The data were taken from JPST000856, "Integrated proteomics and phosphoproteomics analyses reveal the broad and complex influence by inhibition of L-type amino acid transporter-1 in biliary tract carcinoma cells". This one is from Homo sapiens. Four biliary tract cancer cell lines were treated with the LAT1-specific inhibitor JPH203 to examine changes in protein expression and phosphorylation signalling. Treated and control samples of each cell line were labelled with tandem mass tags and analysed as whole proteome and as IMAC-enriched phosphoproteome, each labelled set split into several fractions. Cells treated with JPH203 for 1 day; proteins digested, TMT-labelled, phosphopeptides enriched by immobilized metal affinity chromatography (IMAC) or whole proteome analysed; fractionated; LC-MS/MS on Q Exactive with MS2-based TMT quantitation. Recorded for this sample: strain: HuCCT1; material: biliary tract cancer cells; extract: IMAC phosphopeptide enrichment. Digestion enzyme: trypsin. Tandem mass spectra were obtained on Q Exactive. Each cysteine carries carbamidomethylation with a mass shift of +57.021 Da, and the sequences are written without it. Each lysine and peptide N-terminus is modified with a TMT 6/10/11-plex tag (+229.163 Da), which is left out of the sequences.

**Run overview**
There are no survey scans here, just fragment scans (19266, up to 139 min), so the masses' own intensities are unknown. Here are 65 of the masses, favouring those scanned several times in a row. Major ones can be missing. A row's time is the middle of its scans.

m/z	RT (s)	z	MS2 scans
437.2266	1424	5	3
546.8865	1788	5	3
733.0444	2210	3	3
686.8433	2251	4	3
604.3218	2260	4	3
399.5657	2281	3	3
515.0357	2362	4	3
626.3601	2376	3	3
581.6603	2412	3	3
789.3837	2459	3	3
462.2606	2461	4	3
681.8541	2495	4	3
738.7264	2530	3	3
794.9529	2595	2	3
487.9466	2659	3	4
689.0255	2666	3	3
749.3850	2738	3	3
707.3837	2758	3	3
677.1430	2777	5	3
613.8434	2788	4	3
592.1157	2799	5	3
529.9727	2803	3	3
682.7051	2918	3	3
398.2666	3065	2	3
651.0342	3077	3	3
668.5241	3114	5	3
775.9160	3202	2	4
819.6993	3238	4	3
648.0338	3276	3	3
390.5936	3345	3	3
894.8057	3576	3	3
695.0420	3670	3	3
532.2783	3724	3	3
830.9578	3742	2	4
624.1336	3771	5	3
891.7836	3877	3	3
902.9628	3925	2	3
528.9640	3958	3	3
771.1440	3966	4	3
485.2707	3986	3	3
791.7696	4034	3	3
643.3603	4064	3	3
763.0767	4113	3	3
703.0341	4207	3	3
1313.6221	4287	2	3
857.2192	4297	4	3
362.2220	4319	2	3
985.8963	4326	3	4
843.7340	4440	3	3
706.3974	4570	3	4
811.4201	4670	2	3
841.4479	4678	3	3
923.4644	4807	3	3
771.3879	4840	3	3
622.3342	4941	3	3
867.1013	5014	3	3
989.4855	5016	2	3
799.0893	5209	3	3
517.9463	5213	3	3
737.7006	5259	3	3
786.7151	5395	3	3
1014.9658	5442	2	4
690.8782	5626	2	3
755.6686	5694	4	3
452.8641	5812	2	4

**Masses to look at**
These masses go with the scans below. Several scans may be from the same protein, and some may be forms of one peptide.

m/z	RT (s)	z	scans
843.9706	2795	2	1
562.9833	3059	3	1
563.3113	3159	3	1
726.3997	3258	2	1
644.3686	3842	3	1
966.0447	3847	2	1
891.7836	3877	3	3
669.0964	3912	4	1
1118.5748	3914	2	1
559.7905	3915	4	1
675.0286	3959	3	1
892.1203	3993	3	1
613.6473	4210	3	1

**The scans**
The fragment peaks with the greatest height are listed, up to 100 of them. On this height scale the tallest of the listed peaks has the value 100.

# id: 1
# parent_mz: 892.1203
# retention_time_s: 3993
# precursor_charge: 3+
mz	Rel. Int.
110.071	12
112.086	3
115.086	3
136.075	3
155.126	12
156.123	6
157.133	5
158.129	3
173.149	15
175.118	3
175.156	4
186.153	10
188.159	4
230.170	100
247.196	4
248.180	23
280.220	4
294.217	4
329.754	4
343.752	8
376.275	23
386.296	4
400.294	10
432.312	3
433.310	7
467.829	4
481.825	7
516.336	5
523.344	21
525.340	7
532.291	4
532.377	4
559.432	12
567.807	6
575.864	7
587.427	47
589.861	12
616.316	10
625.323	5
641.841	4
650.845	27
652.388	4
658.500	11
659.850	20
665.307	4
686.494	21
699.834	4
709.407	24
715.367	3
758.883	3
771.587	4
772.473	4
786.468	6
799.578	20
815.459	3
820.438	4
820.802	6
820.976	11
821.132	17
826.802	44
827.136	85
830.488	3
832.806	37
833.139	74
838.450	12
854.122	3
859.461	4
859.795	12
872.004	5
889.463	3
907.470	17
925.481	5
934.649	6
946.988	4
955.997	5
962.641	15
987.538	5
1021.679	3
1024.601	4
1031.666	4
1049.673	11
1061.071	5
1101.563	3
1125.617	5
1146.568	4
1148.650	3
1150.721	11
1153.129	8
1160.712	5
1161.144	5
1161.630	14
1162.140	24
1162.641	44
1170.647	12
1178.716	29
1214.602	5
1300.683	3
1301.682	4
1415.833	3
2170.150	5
First choice: KVIYSQ[Deamidated]PS[Phospho]ARS[Phospho]EGEFK
P(correct): 90%
Source protein: Junctional adhesion molecule A (F11R, Q9Y624)
Identified fragments:
- imm. R-NH3, 112.086
- imm. Y, 136.075
- cleaved tag, 230.170
- b1 2+, 294.217
- b2 2+, 343.752
- y1, 376.275
- b3 2+, 400.294
- b4 2+, 481.825
- b5-H2O 2+, 516.336
- y2, 523.344
- b5 2+, 525.340
- y7-H3PO4 2+, 532.291
- a1, 559.432
- y8-H3PO4 2+, 567.807
- b1, 587.427
- b6 2+, 589.861
- y3, 652.388
- a2, 658.500
- b2, 686.494
- y10-H3PO4 2+, 699.834
- y4, 709.407
- a3, 771.587
- b10-H3PO4 2+, 786.468
- b3, 799.578
- y5-H2O, 820.438
- y5, 838.450
- precursor-H3PO4 3+, 859.461
- precursor-H3PO4 3+ isotope, 859.795
- y6-H3PO4, 907.470
- a4, 934.649
- b4, 962.641
- a5, 1021.679
- b5-H2O, 1031.666
- b5, 1049.673
- a6, 1150.721
- b6-H2O, 1160.712
- b6, 1178.716
- b9-H3PO4, 1415.833

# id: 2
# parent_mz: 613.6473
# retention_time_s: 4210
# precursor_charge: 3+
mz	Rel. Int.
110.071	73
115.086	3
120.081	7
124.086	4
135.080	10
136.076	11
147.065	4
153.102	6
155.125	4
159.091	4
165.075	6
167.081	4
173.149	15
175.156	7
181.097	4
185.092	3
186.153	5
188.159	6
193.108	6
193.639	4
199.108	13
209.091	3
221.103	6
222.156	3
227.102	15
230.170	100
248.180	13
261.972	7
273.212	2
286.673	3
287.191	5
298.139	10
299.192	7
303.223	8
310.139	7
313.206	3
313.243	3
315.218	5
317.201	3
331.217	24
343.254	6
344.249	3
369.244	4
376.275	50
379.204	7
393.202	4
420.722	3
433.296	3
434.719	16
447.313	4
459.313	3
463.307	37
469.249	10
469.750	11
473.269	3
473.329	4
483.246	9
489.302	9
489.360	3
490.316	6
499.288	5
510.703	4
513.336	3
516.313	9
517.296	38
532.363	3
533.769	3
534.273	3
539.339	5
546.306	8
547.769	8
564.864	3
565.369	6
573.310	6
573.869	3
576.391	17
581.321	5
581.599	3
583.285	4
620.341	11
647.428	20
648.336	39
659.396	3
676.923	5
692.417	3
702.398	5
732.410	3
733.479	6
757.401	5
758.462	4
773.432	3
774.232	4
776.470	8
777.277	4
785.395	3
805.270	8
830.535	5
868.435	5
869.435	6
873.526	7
First choice: TWMHT[Phospho]PEALSK
P(correct): 99%
Source protein: PTB domain-containing engulfment adapter protein 1 (GULP1, Q9UBP9)
Identified fragments:
- imm. H, 110.071
- imm. W, 159.091
- internal-PE-CO, 199.108
- internal-PE-H2O, 209.091
- internal-PE, 227.102
- cleaved tag, 230.170
- internal-PEA, 298.139
- a1, 303.223
- b1, 331.217
- y1, 376.275
- b4 2+, 393.202
- b5-H3PO4 2+, 434.719
- y2, 463.307
- b6-H3PO4 2+, 483.246
- a2, 489.302
- b2-H2O, 499.288
- b2, 517.296
- b7-H3PO4 2+, 547.769
- y3, 576.391
- b8-H3PO4 2+, 583.285
- a3, 620.341
- y4, 647.428
- b3, 648.336
- a4, 757.401
- y5-H2O, 758.462
- y5, 776.470
- b4, 785.395
- b5-H3PO4, 868.435
- b5-H3PO4 isotope, 869.435
- y6, 873.526

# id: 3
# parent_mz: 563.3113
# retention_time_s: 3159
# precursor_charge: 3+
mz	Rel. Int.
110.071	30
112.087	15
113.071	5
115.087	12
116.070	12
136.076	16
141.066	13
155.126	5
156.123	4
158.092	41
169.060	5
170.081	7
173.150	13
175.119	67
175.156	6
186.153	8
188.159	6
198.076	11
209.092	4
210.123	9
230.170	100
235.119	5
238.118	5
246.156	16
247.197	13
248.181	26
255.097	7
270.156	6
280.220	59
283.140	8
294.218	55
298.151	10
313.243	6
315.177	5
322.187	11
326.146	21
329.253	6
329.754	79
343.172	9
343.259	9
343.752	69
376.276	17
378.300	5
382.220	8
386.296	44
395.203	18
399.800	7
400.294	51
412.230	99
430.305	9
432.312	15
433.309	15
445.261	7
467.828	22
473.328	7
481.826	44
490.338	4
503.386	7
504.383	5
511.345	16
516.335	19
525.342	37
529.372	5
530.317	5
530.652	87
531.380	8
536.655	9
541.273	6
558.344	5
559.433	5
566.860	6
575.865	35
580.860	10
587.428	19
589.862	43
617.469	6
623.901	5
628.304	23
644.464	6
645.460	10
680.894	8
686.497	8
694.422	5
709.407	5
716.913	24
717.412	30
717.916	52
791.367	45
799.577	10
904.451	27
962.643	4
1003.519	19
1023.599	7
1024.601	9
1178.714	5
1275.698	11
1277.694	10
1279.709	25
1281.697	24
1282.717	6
Relative to scan 1, this peptide measures about 986.43 Da lighter. Recurring here: scan 1's b2 2+, b3, b3 2+, b4, b4 2+, b5 2+, b6 and b6 2+.
First choice: KVIYSQ[Deamidated]PS[Phospho]AR
P(correct): 90%
Source protein: Junctional adhesion molecule A (F11R, Q9Y624)
Identified fragments:
- imm. R-NH3, 112.087
- imm. Y, 136.076
- y1-NH3, 158.092
- y1, 175.119
- y3-H2O 2+, 198.076
- cleaved tag, 230.170
- y2, 246.156
- b1 2+, 294.218
- y3-H3PO4, 315.177
- b2 2+, 343.752
- b3 2+, 400.294
- y4-H3PO4, 412.230
- b4 2+, 481.826
- b5-H2O 2+, 516.335
- b5 2+, 525.342
- precursor-H3PO4 3+, 530.652
- y5-H3PO4, 541.273
- a1, 559.433
- b6-H2O 2+, 580.860
- b1, 587.428
- b6 2+, 589.862
- y6-H3PO4, 628.304
- b2, 686.497
- y7-H3PO4, 791.367
- b3, 799.577
- y8-H3PO4, 904.451
- b4, 962.643
- y9-H3PO4, 1003.519
- b6, 1178.714

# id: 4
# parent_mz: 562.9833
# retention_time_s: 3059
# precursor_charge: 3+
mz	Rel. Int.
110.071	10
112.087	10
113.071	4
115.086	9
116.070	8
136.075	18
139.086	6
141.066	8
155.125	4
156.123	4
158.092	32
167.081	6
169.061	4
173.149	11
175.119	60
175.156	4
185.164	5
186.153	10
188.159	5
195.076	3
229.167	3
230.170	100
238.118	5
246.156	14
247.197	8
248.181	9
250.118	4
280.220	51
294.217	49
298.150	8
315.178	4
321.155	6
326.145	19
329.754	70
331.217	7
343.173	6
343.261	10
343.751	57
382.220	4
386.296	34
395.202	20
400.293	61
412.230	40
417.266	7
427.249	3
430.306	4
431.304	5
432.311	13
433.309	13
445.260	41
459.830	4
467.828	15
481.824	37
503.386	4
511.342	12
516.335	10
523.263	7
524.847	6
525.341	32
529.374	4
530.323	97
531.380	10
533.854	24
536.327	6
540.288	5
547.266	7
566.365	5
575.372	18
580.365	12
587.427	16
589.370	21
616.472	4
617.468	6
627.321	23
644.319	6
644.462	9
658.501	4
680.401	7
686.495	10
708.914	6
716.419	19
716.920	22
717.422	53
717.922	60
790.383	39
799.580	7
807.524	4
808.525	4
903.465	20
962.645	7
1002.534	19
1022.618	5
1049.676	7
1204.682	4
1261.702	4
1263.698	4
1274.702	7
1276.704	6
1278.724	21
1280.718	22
Against scan 3, this peptide measures about 0.98 Da lighter. Shared peaks include that scan's b2 2+, b3, b3 2+, b4, b4 2+, b5 2+, y1 and y2. Moved by the same mass, divided by the ion's charge: that scan's b6 2+ to 589.370.
First choice: KVIYSQPS[Phospho]AR
P(correct): 99%
Source protein: Junctional adhesion molecule A (F11R, Q9Y624)
Identified fragments:
- imm. R-NH3, 112.087
- imm. Y, 136.075
- y1-NH3, 158.092
- y1, 175.119
- cleaved tag, 230.170
- y2, 246.156
- b1 2+, 294.217
- y3-H3PO4, 315.178
- b2 2+, 343.751
- b3 2+, 400.293
- y4-H3PO4, 412.230
- b4 2+, 481.824
- b5-H2O 2+, 516.335
- b5 2+, 525.341
- precursor-H3PO4 3+, 530.323
- y5-H3PO4, 540.288
- b6-H2O 2+, 580.365
- b1, 587.427
- b6 2+, 589.370
- y6-H3PO4, 627.321
- a2, 658.501
- b2, 686.495
- y7-H3PO4, 790.383
- b3, 799.580
- y8-H3PO4, 903.465
- b4, 962.645
- y9-H3PO4, 1002.534
- b5, 1049.676

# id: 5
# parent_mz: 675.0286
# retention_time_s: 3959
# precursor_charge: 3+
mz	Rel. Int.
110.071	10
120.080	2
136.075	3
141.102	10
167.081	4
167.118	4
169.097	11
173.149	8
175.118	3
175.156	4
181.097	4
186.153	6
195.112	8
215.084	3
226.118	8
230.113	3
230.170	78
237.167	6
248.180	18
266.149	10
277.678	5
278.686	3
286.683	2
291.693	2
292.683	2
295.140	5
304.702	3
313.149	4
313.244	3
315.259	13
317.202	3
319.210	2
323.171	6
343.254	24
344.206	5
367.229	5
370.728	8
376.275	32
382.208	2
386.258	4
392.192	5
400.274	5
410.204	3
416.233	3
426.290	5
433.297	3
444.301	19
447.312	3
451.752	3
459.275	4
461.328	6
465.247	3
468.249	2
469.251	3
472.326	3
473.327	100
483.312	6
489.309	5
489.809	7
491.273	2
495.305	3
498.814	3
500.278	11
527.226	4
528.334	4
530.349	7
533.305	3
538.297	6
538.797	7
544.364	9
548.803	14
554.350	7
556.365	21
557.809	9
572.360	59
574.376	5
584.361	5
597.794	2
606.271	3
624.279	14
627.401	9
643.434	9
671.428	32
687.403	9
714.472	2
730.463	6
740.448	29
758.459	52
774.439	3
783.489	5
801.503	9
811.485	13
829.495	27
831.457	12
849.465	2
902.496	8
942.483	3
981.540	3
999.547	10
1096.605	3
First choice: ITQVSAPPAGSMT[Phospho]PK
P(correct): 95%
Source protein: PTB domain-containing engulfment adapter protein 1 (GULP1, Q9UBP9)
Identified fragments:
- internal-AP-CO, 141.102
- internal-PP-CO, 167.118
- internal-AP, 169.097
- internal-PP, 195.112
- internal-PAG, 226.118
- internal-TQ, 230.113
- cleaved tag, 230.170
- y2 2+, 237.167
- internal-APP, 266.149
- y3-H3PO4 2+, 278.686
- internal-PAGS, 313.149
- a1, 315.259
- internal-PPAG, 323.171
- b1, 343.254
- y4-H3PO4 2+, 344.206
- y1, 376.275
- internal-PPAGS, 410.204
- y6-H3PO4 2+, 416.233
- b2-H2O, 426.290
- b2, 444.301
- y7-H3PO4 2+, 451.752
- y2, 473.327
- y8-H3PO4 2+, 500.278
- a3, 544.364
- y9-H3PO4 2+, 548.803
- b3-H2O, 554.350
- y3-H3PO4, 556.365
- b3, 572.360
- y9 2+, 597.794
- a4, 643.434
- b4, 671.428
- y4-H3PO4, 687.403
- a5, 730.463
- b5-H2O, 740.448
- b5, 758.459
- y5-H3PO4, 774.439
- a6, 801.503
- b6-H2O, 811.485
- b6, 829.495
- y6-H3PO4, 831.457
- y7-H3PO4, 902.496
- y8-H3PO4, 999.547
- y9-H3PO4, 1096.605

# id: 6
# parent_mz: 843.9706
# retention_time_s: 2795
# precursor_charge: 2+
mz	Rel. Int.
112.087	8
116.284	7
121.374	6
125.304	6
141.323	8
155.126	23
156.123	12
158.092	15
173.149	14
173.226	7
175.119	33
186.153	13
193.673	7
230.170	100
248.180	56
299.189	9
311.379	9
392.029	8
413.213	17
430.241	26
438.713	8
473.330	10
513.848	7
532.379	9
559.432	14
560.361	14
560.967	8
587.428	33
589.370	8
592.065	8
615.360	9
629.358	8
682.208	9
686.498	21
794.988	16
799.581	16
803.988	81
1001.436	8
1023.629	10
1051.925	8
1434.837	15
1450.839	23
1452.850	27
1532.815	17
Same neutral mass as scan 4, in a different charge state, but 4 min earlier. A modification may sit on another residue here, which would move the fragments between the two sites. The peaks in common include scan 4's b1, b2, b3 and y1.
First choice: KVIY[Phospho]SQPSAR
P(correct): 80%
Not ruled out: KVIYS[Phospho]QPSAR - 20%
Positional isomers that this scan does not fully resolve.
Source protein: Junctional adhesion molecule A (F11R, Q9Y624)
Identified fragments, assuming the first:
- imm. R-NH3, 112.087
- y1-NH3, 158.092
- y1, 175.119
- cleaved tag, 230.170
- y4-NH3, 413.213
- y4, 430.241
- a1, 559.432
- b1, 587.428
- b6 2+, 629.358
- b2, 686.498
- precursor-H3PO4 2+, 794.988
- b3, 799.581
- y8, 1001.436

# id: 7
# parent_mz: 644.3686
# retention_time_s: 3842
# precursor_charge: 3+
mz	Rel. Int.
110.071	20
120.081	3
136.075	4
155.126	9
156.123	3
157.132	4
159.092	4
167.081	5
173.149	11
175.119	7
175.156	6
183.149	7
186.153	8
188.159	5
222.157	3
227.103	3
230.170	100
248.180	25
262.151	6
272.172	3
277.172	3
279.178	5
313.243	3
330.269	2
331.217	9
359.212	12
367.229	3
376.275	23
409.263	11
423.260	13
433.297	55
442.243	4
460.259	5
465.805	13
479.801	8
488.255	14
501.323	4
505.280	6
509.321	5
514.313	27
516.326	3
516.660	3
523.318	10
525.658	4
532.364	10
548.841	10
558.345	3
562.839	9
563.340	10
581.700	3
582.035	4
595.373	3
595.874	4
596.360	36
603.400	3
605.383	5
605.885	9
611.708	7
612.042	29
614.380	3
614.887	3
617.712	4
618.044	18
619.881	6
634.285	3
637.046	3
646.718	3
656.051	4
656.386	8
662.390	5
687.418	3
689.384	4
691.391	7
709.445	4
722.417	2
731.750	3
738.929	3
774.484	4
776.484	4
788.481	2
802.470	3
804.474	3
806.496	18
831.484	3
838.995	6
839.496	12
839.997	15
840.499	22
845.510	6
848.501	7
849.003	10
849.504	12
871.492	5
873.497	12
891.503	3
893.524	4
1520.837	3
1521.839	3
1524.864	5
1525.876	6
First choice: EEKIS[Phospho]PIYGK
P(correct): 99%
Source protein: Fanconi anemia group J protein (BRIP1, Q9BX63)
Identified fragments:
- imm. Y, 136.075
- cleaved tag, 230.170
- a1, 331.217
- b1, 359.212
- y1, 376.275
- b3 2+, 423.260
- y2, 433.297
- a2, 460.259
- b4 2+, 479.801
- b2, 488.255
- b5-H3PO4 2+, 514.313
- b6-H3PO4 2+, 562.839
- b6-H3PO4 2+ isotope, 563.340
- y3, 596.360
- precursor-H3PO4 3+, 611.708
- y4, 709.445
- y8 2+, 722.417
- y5, 806.496
- b3, 845.510

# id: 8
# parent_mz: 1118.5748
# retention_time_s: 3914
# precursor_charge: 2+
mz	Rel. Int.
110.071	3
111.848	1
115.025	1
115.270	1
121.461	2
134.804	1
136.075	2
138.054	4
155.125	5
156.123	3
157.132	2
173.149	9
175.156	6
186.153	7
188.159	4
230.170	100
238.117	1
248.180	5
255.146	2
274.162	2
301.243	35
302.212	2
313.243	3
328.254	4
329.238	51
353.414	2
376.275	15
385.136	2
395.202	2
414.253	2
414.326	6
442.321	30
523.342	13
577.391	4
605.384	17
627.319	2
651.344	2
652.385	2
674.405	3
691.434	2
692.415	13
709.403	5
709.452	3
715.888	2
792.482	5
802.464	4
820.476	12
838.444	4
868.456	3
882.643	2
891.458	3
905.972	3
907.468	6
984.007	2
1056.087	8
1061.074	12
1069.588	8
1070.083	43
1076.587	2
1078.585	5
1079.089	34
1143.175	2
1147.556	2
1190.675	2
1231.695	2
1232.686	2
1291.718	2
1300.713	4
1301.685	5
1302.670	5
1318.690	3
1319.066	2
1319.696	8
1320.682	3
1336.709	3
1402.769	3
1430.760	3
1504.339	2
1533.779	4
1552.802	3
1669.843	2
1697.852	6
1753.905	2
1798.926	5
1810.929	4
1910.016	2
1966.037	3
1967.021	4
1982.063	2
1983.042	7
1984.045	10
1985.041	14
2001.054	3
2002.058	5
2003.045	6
Against scan 1, this peptide measures about 438.20 Da lighter. Recurring here: scan 1's y1, y2, y3, y4 and y5.
First choice: VIYSQPSARS[Phospho]EGEFK
P(correct): 98%
Source protein: Junctional adhesion molecule A (F11R, Q9Y624)
Identified fragments:
- imm. Y, 136.075
- cleaved tag, 230.170
- a1, 301.243
- b1, 329.238
- y1, 376.275
- a2, 414.326
- b2, 442.321
- y2, 523.342
- a3, 577.391
- b3, 605.384
- y3, 652.385
- b4-H2O, 674.405
- b4, 692.415
- y4, 709.403
- a5, 792.482
- b5-H2O, 802.464
- b5, 820.476
- y5, 838.444
- y6-H3PO4, 907.468
- precursor-H3PO4 2+, 1069.588
- b9, 1231.695
- b10-H3PO4, 1300.713
- y10-H3PO4, 1318.690
- y12-H3PO4, 1533.779

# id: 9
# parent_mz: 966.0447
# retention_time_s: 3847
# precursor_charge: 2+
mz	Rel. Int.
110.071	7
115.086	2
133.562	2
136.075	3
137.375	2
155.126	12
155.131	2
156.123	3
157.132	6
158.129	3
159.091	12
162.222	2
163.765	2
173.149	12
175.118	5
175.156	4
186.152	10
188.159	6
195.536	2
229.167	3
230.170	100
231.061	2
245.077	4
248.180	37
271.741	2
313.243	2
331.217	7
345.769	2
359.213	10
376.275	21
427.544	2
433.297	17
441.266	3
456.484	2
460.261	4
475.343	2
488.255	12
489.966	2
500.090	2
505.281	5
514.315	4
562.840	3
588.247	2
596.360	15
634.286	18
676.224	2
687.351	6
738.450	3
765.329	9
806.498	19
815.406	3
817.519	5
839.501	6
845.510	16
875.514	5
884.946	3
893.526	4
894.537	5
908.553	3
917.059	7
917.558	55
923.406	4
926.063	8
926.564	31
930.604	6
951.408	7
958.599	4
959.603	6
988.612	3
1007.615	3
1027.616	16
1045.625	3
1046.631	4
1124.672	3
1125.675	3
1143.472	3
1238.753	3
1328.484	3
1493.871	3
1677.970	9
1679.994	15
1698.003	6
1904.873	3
The same neutral mass as scan 7, in a different charge state and at about the same time. Shared peaks include scan 7's b1, b2, b3, y1, y2, y3 and y5.
First choice: EEKIS[Phospho]PIYGK
P(correct): 99%
Source protein: Fanconi anemia group J protein (BRIP1, Q9BX63)
Identified fragments:
- imm. Y, 136.075
- cleaved tag, 230.170
- a1, 331.217
- b1, 359.213
- y1, 376.275
- y2, 433.297
- a2, 460.261
- b2, 488.255
- b5-H3PO4 2+, 514.315
- b6-H3PO4 2+, 562.840
- y3, 596.360
- y5, 806.498
- a3, 817.519
- b3, 845.510
- y6-H3PO4, 875.514
- precursor-H3PO4 2+, 917.059
- a4, 930.604
- b4, 958.599
- b5-H3PO4, 1027.616
- b6-H3PO4, 1124.672
- b6-H3PO4 isotope, 1125.675

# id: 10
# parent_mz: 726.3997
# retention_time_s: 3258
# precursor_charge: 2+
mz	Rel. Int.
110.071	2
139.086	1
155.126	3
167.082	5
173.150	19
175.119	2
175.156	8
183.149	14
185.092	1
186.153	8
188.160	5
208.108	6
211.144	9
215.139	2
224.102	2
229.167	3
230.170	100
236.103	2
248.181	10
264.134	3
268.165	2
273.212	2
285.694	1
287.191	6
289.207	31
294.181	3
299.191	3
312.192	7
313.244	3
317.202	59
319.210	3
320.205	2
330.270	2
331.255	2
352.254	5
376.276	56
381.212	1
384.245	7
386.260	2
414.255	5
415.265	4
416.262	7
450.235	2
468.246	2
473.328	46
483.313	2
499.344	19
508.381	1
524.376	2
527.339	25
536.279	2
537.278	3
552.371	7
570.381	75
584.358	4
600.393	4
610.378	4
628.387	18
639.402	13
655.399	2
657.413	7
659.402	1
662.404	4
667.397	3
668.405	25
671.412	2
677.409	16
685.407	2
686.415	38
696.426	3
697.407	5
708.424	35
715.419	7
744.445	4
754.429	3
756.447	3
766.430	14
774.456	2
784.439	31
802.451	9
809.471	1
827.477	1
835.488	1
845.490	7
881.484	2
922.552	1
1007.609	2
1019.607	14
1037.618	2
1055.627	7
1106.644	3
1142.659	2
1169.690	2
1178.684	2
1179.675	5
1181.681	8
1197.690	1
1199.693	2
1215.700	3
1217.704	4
First choice: SPITSS[Phospho]PPK
P(correct): 95%
Source protein: Protein lin-52 homolog (LIN52, Q52LA3)
Identified fragments:
- internal-PI-CO, 183.149
- internal-PI, 211.144
- internal-IT, 215.139
- cleaved tag, 230.170
- a1, 289.207
- internal-PIT-H2O, 294.181
- internal-PIT, 312.192
- b1, 317.202
- y4-H3PO4 2+, 320.205
- y1, 376.276
- a2, 386.260
- b2, 414.255
- y2, 473.328
- a3, 499.344
- b3, 527.339
- y3-H2O, 552.371
- y3, 570.381
- a4, 600.393
- b4-H2O, 610.378
- b4, 628.387
- y4-H3PO4, 639.402
- precursor-H3PO4 2+, 677.409
- b5-H2O, 697.407
- b5, 715.419
- b6-H3PO4, 784.439
- y6-H3PO4, 827.477
- y8-H3PO4, 1037.618

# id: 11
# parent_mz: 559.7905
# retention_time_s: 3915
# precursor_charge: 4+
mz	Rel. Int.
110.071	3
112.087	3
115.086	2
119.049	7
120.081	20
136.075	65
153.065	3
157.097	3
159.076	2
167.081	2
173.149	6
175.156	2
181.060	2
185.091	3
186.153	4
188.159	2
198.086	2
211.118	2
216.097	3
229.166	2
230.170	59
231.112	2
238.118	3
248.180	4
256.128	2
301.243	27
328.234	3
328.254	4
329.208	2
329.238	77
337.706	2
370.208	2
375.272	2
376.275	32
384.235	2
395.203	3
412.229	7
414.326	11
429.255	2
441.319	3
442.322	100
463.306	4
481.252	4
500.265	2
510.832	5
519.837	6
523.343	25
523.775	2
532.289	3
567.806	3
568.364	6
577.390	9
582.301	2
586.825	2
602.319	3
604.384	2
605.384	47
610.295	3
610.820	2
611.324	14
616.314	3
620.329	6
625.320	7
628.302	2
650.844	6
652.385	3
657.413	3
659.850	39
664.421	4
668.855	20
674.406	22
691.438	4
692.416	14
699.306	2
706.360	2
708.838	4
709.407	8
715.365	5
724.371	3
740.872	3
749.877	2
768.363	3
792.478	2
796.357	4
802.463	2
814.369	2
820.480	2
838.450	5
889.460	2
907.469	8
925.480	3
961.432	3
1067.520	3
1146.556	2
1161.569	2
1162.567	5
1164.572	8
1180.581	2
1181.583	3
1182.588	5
Same neutral mass as scan 8, in a different charge state and at about the same time. Shared peaks include scan 8's b3, b4, b5, y1, y2, y3, y4 and y5.
First choice: VIYSQPSARS[Phospho]EGEFK
P(correct): 85%
Not ruled out: VIYSQPS[Phospho]ARSEGEFK - 10%
Positional isomers that this scan does not fully resolve.
Source protein: Junctional adhesion molecule A (F11R, Q9Y624)
Identified fragments, assuming the first:
- imm. R-NH3, 112.087
- imm. F, 120.081
- imm. Y, 136.075
- internal-PS-CO, 157.097
- internal-SA, 159.076
- internal-PS-H2O, 167.081
- internal-PS, 185.091
- internal-SQ-H2O, 198.086
- internal-SQ, 216.097
- cleaved tag, 230.170
- internal-PSA-H2O, 238.118
- internal-PSA, 256.128
- a1, 301.243
- b1, 329.238
- y1, 376.275
- internal-PSAR, 412.229
- a2, 414.326
- b2, 442.322
- y2, 523.343
- y7-H3PO4 2+, 532.289
- y8-H3PO4 2+, 567.806
- a3, 577.390
- b3, 605.384
- y9-H3PO4 2+, 611.324
- y3, 652.385
- y10-H3PO4 2+, 659.850
- a4, 664.421
- b4-H2O, 674.406
- b4, 692.416
- y10 2+, 708.838
- y4, 709.407
- a5, 792.478
- b5-H2O, 802.463
- b5, 820.480
- y5, 838.450
- y6-H3PO4, 907.469

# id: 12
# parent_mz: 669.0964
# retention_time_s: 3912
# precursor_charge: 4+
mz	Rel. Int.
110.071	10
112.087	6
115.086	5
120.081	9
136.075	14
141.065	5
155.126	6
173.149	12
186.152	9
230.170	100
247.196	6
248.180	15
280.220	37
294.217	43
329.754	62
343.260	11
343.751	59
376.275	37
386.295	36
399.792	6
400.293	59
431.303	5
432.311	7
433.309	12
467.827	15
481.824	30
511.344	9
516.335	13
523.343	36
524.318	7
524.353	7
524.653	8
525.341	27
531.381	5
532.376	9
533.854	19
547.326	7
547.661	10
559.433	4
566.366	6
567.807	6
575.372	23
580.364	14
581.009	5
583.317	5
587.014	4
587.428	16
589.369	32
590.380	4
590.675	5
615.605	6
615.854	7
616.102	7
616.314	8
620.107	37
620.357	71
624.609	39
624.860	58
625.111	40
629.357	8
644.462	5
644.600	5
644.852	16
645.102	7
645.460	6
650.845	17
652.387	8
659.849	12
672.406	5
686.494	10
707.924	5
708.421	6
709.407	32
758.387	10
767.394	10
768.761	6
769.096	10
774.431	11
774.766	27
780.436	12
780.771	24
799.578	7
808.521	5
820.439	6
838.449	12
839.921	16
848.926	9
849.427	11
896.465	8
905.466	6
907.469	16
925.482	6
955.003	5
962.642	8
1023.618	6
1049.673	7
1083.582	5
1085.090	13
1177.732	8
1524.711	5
Against scan 1, this peptide measures about 0.98 Da lighter. Shared peaks include that scan's b4 2+, b5, b5 2+, y1, y2, y3, y4 and y5. Shifted by that mass, divided by the ion's charge: that scan's b6 to 1177.732, b6 2+ to 589.369.
First choice: KVIYSQPS[Phospho]ARS[Phospho]EGEFK
P(correct): 90%
Not ruled out: KVIYS[Phospho]QPSARS[Phospho]EGEFK - 5%
Positional isomers that this scan does not fully resolve.
Source protein: Junctional adhesion molecule A (F11R, Q9Y624)
Identified fragments, assuming the first:
- imm. R-NH3, 112.087
- imm. F, 120.081
- imm. Y, 136.075
- cleaved tag, 230.170
- b1 2+, 294.217
- b2 2+, 343.751
- y1, 376.275
- b3 2+, 400.293
- b4 2+, 481.824
- b5-H2O 2+, 516.335
- y2, 523.343
- b5 2+, 525.341
- a1, 559.433
- y8-H3PO4 2+, 567.807
- b6-H2O 2+, 580.364
- b1, 587.428
- b6 2+, 589.369
- precursor-H3PO4 4+, 644.600
- precursor-H3PO4 4+ isotope, 644.852
- precursor-H3PO4 4+ 2nd isotope, 645.102
- y3, 652.387
- b8-H3PO4 2+, 672.406
- b2, 686.494
- b9-H3PO4 2+, 707.924
- b9-H3PO4 2+ isotope, 708.421
- y4, 709.407
- b3, 799.578
- y5-H2O, 820.439
- y5, 838.449
- y6-H3PO4, 907.469
- b4, 962.642
- b5, 1049.673
- b6, 1177.732

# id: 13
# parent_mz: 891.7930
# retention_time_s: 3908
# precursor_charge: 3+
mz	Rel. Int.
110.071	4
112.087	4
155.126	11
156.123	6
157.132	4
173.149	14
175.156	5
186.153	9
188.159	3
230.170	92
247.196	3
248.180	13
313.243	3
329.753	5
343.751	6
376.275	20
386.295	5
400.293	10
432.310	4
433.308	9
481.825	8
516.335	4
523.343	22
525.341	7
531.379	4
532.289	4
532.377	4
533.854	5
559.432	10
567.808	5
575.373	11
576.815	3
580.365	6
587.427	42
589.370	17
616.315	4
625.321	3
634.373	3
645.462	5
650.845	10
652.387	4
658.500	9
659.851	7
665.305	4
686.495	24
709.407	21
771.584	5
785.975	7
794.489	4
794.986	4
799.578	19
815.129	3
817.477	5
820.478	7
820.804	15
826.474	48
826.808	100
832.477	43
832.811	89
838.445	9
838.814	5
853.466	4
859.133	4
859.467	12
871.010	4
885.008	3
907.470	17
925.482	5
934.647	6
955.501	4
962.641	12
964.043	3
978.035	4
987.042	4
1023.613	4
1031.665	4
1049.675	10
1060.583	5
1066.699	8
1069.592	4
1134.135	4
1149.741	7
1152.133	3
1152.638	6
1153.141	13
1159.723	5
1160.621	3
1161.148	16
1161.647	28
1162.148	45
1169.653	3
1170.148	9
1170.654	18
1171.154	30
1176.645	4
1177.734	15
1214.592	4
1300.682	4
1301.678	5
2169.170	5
Same neutral mass as scan 12, at another charge and at about the same time. Recurring here: scan 12's b5 2+, b6, b6 2+, y1, y2, y3, y4 and y5.
First choice: KVIYSQPS[Phospho]ARS[Phospho]EGEFK
P(correct): 98%
Source protein: Junctional adhesion molecule A (F11R, Q9Y624)
Identified fragments:
- imm. R-NH3, 112.087
- cleaved tag, 230.170
- b2 2+, 343.751
- y1, 376.275
- b3 2+, 400.293
- b4 2+, 481.825
- b5-H2O 2+, 516.335
- y2, 523.343
- b5 2+, 525.341
- y7-H3PO4 2+, 532.289
- a1, 559.432
- y8-H3PO4 2+, 567.808
- b6-H2O 2+, 580.365
- b1, 587.427
- b6 2+, 589.370
- y3-H2O, 634.373
- y3, 652.387
- a2, 658.500
- b2, 686.495
- y4, 709.407
- a3, 771.584
- b10-H3PO4 2+, 785.975
- b3, 799.578
- y5, 838.445
- precursor-H3PO4 3+, 859.133
- precursor-H3PO4 3+ isotope, 859.467
- y6-H3PO4, 907.470
- a4, 934.647
- b4, 962.641
- b5-H2O, 1031.665
- b5, 1049.675
- a6, 1149.741
- b6-H2O, 1159.723
- b6, 1177.734

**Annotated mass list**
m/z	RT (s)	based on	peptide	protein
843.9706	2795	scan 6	KVIY[Phospho]SQPSAR (site uncertain)	F11R
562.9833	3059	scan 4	KVIYSQPS[Phospho]AR	F11R
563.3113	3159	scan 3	KVIYSQ[Deamidated]PS[Phospho]AR	F11R
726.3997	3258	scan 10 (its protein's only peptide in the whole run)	SPITSS[Phospho]PPK	LIN52 (rests on one peptide)
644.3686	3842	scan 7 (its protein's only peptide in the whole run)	EEKIS[Phospho]PIYGK	BRIP1 (rests on one peptide)
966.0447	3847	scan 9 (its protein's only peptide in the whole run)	EEKIS[Phospho]PIYGK	BRIP1 (rests on one peptide)
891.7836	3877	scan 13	KVIYSQPS[Phospho]ARS[Phospho]EGEFK	F11R
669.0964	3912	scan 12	KVIYSQPS[Phospho]ARS[Phospho]EGEFK (site uncertain)	F11R
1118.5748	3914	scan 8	VIYSQPSARS[Phospho]EGEFK	F11R
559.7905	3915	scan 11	VIYSQPSARS[Phospho]EGEFK (site uncertain)	F11R
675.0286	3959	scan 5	ITQVSAPPAGSMT[Phospho]PK	GULP1
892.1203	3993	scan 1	KVIYSQ[Deamidated]PS[Phospho]ARS[Phospho]EGEFK	F11R
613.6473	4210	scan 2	TWMHT[Phospho]PEALSK	GULP1

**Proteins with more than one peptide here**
- Scans 1, 3, 4, 6, 8, 11, 12 and 13: 3 peptides of Junctional adhesion molecule A (F11R, Q9Y624). These scans cover residues 277-292 of its 299 residues.
- Scans 2 and 5: 2 peptides of PTB domain-containing engulfment adapter protein 1 (GULP1, Q9UBP9). These scans cover residues 12-22 and 196-210 of its 304 residues.